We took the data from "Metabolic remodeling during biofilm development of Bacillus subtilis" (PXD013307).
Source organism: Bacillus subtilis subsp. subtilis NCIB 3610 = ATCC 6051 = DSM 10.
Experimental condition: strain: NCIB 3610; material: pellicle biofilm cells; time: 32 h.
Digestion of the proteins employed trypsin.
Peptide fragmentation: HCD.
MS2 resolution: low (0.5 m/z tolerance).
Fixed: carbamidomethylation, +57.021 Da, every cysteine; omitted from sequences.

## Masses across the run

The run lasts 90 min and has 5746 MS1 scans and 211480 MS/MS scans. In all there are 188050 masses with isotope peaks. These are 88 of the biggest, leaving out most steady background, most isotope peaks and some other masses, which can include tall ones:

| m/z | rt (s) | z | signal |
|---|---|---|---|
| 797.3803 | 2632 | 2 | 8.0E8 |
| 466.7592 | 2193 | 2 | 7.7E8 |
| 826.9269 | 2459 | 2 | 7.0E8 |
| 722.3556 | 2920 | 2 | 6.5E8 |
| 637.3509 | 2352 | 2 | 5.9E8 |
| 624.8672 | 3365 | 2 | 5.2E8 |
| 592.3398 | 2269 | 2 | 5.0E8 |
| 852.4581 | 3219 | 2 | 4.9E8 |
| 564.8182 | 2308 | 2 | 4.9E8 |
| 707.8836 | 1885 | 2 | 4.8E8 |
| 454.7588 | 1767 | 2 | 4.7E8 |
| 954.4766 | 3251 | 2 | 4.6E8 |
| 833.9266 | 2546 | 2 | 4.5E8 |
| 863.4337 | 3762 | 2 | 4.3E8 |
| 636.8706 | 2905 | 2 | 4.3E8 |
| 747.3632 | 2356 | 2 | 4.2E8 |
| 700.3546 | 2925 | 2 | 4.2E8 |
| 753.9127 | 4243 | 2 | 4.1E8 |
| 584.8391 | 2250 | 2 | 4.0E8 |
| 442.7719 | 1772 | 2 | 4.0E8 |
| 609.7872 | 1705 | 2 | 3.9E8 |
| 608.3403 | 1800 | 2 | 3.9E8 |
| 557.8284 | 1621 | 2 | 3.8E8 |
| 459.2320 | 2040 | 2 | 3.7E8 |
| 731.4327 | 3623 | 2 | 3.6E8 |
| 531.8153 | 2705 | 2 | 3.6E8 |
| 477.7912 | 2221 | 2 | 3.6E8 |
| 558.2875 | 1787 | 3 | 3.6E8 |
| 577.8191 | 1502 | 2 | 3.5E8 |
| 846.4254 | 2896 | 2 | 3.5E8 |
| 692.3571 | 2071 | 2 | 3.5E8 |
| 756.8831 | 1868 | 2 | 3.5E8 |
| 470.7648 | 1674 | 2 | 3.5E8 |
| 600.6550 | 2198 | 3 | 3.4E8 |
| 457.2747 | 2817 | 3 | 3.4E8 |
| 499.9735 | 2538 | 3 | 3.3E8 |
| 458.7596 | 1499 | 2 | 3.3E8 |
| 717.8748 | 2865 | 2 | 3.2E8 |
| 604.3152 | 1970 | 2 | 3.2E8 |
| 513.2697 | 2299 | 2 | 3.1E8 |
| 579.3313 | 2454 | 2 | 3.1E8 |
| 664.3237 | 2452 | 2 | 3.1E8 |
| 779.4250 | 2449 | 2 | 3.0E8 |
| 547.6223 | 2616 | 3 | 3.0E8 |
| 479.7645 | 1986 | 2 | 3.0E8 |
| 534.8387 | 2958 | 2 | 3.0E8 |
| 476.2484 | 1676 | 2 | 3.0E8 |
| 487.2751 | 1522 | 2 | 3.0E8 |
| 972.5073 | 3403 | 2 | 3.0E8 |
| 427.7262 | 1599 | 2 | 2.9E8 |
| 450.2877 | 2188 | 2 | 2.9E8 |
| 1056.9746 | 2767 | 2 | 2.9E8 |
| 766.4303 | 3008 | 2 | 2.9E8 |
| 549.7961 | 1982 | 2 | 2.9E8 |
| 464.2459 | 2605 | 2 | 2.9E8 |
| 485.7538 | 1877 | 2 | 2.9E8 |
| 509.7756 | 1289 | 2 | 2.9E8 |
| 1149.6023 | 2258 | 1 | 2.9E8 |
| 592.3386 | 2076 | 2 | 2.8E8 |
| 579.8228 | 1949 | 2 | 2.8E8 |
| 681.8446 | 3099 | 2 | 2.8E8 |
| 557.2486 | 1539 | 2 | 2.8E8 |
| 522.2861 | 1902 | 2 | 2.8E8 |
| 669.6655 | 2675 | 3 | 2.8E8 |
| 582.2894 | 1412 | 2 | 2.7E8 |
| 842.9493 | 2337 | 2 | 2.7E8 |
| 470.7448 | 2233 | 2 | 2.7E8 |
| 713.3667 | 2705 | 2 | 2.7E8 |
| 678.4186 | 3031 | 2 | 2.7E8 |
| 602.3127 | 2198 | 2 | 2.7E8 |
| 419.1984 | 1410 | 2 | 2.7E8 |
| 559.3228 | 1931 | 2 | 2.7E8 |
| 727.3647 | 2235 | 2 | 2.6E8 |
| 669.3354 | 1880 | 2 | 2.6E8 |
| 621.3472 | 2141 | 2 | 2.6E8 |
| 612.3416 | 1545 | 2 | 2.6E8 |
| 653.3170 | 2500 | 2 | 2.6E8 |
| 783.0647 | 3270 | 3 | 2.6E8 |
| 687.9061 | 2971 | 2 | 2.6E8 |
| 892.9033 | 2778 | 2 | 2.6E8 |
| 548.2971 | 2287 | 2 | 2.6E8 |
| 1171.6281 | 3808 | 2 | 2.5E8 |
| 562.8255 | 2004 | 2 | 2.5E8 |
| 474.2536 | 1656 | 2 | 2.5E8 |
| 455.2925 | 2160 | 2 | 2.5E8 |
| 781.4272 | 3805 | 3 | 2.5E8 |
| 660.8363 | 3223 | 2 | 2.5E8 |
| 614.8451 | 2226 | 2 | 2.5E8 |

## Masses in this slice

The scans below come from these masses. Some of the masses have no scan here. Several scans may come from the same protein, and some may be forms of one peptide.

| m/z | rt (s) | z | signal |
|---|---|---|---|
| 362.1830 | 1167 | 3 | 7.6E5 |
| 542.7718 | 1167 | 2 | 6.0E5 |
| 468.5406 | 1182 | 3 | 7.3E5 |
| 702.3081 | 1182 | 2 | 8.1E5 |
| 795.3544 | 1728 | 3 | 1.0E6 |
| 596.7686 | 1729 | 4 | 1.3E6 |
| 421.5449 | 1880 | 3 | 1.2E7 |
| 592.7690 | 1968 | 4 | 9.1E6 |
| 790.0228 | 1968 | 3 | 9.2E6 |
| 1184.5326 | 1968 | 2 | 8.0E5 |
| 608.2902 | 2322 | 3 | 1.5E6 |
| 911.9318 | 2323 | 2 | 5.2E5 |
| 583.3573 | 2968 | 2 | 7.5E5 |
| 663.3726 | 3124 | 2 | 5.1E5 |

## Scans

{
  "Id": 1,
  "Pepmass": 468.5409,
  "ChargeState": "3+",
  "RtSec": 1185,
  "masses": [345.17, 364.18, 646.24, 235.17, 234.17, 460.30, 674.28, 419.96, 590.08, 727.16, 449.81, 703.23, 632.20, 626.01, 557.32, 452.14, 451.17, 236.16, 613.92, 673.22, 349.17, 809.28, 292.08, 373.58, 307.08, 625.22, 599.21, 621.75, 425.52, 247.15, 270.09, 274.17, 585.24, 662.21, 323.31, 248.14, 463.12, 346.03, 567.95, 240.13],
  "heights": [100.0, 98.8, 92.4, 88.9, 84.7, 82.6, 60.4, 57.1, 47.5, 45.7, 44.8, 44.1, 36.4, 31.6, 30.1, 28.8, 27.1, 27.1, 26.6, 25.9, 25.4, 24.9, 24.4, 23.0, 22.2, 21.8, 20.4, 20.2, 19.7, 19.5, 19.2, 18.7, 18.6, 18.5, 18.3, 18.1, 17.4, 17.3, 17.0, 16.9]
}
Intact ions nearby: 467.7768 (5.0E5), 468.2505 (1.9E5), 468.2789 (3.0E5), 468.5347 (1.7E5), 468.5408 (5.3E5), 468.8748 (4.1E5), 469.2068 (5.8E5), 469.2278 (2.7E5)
Assignment: GPDDEQYHIDSK [99%]
Ion assignments:
ion	m/z
y2	234.17
b3	270.09
y3	349.17
y11+++	449.81
y9++	567.95
y5	599.21
y10++ or b6-NH3	625.22
y11++	674.28

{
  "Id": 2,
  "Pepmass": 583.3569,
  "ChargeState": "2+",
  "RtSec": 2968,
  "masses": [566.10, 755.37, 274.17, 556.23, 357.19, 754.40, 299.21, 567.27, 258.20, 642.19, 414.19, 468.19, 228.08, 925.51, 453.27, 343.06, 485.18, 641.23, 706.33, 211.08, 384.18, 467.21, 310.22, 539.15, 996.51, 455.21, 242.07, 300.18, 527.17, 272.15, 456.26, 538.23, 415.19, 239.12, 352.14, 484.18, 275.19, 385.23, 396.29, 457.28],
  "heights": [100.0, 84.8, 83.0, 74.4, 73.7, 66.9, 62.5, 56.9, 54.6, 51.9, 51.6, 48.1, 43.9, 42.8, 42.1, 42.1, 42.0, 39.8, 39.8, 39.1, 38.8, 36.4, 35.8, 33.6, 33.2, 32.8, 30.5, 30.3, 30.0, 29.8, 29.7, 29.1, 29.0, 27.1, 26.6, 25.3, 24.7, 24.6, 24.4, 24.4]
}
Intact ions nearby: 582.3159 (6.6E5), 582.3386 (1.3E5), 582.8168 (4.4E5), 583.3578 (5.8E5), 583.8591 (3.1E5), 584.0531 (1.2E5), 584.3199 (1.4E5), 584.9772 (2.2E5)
Assignment: GLAGIINLAAPR [99%]
Ion assignments:
ion	m/z
b3	242.07
y2	272.15
b4	299.21
y3	343.06
y4-H2O	396.29
y4	414.19
y5	527.17
y6	641.23
y7	754.40

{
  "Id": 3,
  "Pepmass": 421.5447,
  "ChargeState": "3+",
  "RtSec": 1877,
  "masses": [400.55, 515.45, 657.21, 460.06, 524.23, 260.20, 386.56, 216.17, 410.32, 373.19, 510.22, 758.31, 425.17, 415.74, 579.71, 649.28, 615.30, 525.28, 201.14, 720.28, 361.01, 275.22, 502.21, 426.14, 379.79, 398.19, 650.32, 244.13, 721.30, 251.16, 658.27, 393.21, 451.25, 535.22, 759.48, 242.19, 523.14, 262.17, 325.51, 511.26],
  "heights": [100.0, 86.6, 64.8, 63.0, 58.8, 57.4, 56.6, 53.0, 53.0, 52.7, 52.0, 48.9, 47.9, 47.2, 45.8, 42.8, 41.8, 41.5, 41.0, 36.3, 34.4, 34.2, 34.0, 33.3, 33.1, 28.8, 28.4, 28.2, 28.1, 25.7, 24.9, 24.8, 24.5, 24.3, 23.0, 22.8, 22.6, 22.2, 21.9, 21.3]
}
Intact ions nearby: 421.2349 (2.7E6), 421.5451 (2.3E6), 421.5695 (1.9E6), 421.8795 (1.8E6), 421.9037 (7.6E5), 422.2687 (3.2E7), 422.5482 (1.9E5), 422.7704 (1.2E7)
Assignment: SQECTFHILK [99%]
Ion assignments:
ion	m/z
b2	216.17
y2-H2O	242.19
y2	260.20
y3	373.19
y6++	379.79
precursor-H2O+++	415.74
y7++	460.06
b8++	502.21
y4	510.22
y4 isotope	511.26
y8++	524.23
y5	657.21
y5 isotope	658.27
y6	758.31
y6 isotope	759.48

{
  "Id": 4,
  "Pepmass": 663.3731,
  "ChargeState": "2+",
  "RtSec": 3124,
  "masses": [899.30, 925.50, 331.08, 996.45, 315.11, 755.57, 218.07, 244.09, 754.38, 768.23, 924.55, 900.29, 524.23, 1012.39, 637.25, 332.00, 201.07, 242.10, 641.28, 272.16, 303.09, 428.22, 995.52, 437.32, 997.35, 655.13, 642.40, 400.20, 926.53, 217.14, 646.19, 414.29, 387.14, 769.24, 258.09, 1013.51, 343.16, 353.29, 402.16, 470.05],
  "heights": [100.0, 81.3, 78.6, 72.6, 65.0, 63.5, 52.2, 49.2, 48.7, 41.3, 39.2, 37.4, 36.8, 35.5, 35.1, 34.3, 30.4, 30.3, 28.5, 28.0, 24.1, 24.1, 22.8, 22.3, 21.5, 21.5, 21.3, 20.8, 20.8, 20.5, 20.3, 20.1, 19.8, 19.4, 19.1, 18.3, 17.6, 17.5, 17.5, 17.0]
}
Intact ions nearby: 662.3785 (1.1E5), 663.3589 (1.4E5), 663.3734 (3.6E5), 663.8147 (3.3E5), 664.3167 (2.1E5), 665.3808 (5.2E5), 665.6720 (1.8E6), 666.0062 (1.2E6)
Compared with scan 2, this peptide measures about 160.03 Da heavier. Shared peaks include scan 2's y2, y3, y4, y6 and y7. Moved by the same mass: that scan's b3 to 402.16 (b4 here).
Assignment: CGLAGIINLAAPR [99%]
Ion assignments:
ion	m/z
b2	218.07
y2	272.16
a3	303.09
b3	331.08
y3	343.16
b4	402.16
y4	414.29
y6	641.28
y7	754.38
y9	924.55
y10	995.52

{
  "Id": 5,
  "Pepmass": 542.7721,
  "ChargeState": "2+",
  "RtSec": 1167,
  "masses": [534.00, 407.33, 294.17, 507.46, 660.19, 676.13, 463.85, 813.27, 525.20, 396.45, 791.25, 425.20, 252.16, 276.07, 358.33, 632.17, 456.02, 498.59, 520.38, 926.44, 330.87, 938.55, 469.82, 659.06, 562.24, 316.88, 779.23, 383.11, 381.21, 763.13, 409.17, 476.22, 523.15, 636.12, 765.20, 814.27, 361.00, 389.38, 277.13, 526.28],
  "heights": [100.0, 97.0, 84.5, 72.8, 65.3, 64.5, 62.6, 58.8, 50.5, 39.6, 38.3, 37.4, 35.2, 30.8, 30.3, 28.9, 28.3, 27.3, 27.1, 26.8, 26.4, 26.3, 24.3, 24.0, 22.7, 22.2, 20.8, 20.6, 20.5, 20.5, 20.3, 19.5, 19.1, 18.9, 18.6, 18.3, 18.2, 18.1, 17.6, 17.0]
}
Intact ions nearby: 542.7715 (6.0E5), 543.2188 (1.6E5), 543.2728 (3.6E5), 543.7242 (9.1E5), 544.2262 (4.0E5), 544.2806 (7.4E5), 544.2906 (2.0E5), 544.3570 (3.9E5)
Assignment: ASLHNHMFK [99%]
Ion assignments:
ion	m/z
y2-H2O	276.07
y2	294.17
b6++	330.87
a4	381.21
y6++	407.33
b4	409.17
y3	425.20
y7++	463.85
b8++	469.82
y8++	507.46
b5	523.15
precursor-H2O++	534.00
y4	562.24
b6	660.19
y5	676.13
b7	791.25
y6	813.27
y6 isotope	814.27
y7	926.44
b8	938.55

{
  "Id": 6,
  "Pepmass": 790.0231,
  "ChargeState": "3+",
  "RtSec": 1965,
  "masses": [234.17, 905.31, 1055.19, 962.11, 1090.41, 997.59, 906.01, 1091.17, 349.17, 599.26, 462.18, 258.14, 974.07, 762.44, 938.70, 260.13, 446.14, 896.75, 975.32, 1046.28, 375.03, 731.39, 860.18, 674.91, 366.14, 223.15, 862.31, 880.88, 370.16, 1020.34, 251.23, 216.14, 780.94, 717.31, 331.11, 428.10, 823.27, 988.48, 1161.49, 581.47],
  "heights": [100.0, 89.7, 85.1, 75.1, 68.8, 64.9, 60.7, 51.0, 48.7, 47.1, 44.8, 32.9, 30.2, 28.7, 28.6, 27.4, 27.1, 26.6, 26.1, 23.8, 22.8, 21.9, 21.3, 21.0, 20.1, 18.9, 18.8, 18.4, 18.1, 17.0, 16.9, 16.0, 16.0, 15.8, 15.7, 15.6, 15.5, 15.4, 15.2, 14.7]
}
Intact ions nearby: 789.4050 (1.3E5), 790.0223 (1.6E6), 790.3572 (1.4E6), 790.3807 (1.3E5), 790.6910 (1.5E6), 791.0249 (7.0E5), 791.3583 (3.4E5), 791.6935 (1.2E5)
Compared with scan 1, this peptide measures about 964.45 Da heavier. The peaks in common include scan 1's y2, y3 and y5.
Assignment: GMADAISYRGPDDEQYHIDSK [99%]
Ion assignments:
ion	m/z
y2-H2O	216.14
y2	234.17
b3	260.13
y3-H2O	331.11
y3	349.17
b4	375.03
b5-H2O	428.10
b5	446.14
y4	462.18
y5	599.26
y6	762.44
y14++	862.31
y15++	905.31
y16++	962.11
y17-H2O++	988.48
y17++	997.59
y18++	1055.19
y19++	1090.41

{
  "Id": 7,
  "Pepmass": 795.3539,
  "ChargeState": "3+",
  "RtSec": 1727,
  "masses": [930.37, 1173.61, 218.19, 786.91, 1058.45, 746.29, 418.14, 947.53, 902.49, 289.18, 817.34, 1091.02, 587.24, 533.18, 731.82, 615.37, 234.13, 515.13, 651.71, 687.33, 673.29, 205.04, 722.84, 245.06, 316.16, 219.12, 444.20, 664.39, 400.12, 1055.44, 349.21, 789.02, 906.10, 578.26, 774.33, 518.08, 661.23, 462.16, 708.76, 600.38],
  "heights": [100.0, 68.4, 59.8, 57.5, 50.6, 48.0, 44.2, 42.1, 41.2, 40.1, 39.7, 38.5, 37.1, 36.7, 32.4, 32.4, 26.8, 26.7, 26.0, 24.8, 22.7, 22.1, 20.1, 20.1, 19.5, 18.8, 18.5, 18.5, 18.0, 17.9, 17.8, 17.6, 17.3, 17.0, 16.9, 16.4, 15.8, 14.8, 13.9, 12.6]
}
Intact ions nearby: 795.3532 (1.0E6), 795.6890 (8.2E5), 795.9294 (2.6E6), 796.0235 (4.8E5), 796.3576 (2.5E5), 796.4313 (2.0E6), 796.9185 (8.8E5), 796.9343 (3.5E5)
Relative to scan 6, the neutral mass is about 15.99 Da heavier. Shared peaks include scan 6's y2, y3 and y18++.
Assignment: GM(ox)ADAISYRGPDDEQYHIDSK [90%]
Ion assignments:
ion	m/z
b2	205.04
y2	234.13
y3	349.21
b5-H2O or y4-H2O	444.20
y4 or b5	462.16
y18++	1055.44

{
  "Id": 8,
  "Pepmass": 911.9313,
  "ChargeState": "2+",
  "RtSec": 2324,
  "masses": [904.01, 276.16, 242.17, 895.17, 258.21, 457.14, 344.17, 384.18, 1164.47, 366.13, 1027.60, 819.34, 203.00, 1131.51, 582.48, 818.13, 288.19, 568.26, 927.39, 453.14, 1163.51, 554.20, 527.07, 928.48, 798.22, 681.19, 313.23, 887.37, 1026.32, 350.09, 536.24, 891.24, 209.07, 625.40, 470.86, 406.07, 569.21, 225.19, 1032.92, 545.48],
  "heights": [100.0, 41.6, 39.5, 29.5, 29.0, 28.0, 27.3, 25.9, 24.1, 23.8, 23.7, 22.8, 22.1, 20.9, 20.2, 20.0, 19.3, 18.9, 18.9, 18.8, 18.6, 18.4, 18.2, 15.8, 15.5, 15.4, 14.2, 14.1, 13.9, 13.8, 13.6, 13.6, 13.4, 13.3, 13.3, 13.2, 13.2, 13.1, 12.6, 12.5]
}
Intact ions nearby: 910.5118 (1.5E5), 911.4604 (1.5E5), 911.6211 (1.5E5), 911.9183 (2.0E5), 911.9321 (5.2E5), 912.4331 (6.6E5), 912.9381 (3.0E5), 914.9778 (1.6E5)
Assignment: TTSDCEVIVHLYEEK [90%]
Ion assignments:
ion	m/z
b2	203.00
y2	276.16
y4	568.26
y5	681.19
y6	818.13

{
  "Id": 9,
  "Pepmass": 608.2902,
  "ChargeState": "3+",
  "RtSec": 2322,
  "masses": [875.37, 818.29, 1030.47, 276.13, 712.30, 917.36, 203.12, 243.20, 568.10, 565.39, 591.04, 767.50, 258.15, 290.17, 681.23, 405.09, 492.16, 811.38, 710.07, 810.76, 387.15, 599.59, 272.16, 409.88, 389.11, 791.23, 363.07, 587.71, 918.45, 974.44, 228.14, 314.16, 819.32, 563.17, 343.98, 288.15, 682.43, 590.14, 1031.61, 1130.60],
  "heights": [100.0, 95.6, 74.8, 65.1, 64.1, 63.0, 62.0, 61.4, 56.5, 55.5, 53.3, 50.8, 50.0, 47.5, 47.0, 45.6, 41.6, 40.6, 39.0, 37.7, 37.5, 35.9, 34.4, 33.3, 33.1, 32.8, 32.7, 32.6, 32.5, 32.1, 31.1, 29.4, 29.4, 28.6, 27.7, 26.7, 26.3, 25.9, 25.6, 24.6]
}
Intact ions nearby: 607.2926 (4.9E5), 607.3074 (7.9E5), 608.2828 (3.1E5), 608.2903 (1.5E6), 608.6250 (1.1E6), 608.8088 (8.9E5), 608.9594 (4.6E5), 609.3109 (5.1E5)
Same neutral mass as scan 8, at another charge and at about the same time. Recurring here: that scan's y2, y4, y5 and y6.
Assignment: TTSDCEVIVHLYEEK [99%]
Ion assignments:
ion	m/z
y2	276.13
b3	290.17
y3 or b4	405.09
b10-H2O++ or b10-NH3++	563.17
y9++	565.39
y4	568.10
y5	681.23
y5 isotope	682.43
y11++ or b12++	710.07
y12++	767.50
y13++	810.76
y6	818.29
y6 isotope	819.32
y7	917.36
y7 isotope	918.45
y8	1030.47
y8 isotope	1031.61

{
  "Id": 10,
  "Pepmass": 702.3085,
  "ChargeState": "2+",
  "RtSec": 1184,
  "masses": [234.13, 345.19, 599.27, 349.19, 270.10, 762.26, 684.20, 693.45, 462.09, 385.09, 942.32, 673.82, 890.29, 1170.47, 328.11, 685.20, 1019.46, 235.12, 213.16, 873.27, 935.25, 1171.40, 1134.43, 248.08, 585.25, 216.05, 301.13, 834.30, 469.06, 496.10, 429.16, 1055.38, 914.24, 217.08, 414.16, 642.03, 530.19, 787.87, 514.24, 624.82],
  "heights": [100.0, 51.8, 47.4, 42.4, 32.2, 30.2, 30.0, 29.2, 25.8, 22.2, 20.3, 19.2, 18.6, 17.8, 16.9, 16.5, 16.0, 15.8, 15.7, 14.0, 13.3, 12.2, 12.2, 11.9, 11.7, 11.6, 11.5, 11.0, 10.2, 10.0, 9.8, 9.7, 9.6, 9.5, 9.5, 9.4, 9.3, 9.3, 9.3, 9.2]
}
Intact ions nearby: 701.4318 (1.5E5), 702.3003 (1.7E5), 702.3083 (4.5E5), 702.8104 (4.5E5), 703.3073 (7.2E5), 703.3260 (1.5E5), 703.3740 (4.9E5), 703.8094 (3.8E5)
Same neutral mass as scan 1, at another charge and at about the same time. Recurring here: scan 1's b3, y2, y3, y5 and y11++.
Assignment: GPDDEQYHIDSK [99%]
Ion assignments:
ion	m/z
y2-H2O	216.05
y2	234.13
b3	270.10
y3	349.19
b4	385.09
y4	462.09
b5-H2O	496.10
b5	514.24
y5	599.27
y11++	673.82
precursor-H2O++	693.45
y6	762.26
y7	890.29
b8	942.32
y8	1019.46
b9	1055.38
y9	1134.43
b10	1170.47
b10 isotope	1171.40

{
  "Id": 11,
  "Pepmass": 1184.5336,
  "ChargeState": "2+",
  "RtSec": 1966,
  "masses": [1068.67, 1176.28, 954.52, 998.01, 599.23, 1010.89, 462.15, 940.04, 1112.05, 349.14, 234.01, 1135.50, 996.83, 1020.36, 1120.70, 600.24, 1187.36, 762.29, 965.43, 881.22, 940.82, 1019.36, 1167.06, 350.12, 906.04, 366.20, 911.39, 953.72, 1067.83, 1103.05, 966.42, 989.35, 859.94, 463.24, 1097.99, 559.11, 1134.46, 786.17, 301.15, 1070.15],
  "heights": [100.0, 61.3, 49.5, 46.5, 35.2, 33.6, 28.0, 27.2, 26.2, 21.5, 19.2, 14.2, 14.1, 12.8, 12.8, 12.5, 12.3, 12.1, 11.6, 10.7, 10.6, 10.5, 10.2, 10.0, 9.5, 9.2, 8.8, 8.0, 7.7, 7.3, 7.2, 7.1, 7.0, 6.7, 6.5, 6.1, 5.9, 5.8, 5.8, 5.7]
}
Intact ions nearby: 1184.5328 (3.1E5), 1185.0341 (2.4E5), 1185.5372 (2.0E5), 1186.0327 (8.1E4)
Same neutral mass as scan 6, at another charge and at about the same time. Recurring here: that scan's y2, y3, y4, y5 and y6.
Assignment: GMADAISYRGPDDEQYHIDSK [90%]
Ion assignments:
ion	m/z
y2	234.01
y3	349.14
y4	462.15
y4 isotope	463.24
b6	559.11
y5	599.23
y5 isotope	600.24
y6	762.29
b9	965.43
b9 isotope	966.42
b18++	1010.89
y8	1019.36
b19++	1067.83
y9	1134.46
precursor-NH3++	1176.28

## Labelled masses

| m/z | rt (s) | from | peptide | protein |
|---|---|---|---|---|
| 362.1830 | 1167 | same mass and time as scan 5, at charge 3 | ASLHNHMFK | asnH |
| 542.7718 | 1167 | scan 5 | ASLHNHMFK | asnH |
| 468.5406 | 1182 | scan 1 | GPDDEQYHIDSK | asnH |
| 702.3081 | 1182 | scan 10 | GPDDEQYHIDSK | asnH |
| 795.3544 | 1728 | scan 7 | GM(ox)ADAISYRGPDDEQYHIDSK | asnH |
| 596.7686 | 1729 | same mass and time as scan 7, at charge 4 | GM(ox)ADAISYRGPDDEQYHIDSK | asnH |
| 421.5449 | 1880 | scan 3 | SQECTFHILK | asnH |
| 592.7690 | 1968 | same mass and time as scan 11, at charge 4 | GMADAISYRGPDDEQYHIDSK | asnH |
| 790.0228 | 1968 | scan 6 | GMADAISYRGPDDEQYHIDSK | asnH |
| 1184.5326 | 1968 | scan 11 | GMADAISYRGPDDEQYHIDSK | asnH |
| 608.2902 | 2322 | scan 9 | TTSDCEVIVHLYEEK | asnH |
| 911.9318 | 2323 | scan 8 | TTSDCEVIVHLYEEK | asnH |
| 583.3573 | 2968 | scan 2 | GLAGIINLAAPR | asnH |
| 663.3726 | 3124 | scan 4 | CGLAGIINLAAPR | asnH |

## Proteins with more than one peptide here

- Scans 1, 2, 3, 4, 5, 6, 7, 8, 9, 10 and 11: 7 peptides of Asparagine synthetase [glutamine-hydrolyzing] 2 (asnH, P42113). These scans cover residues 2-45 and 88-111 of its 747 residues.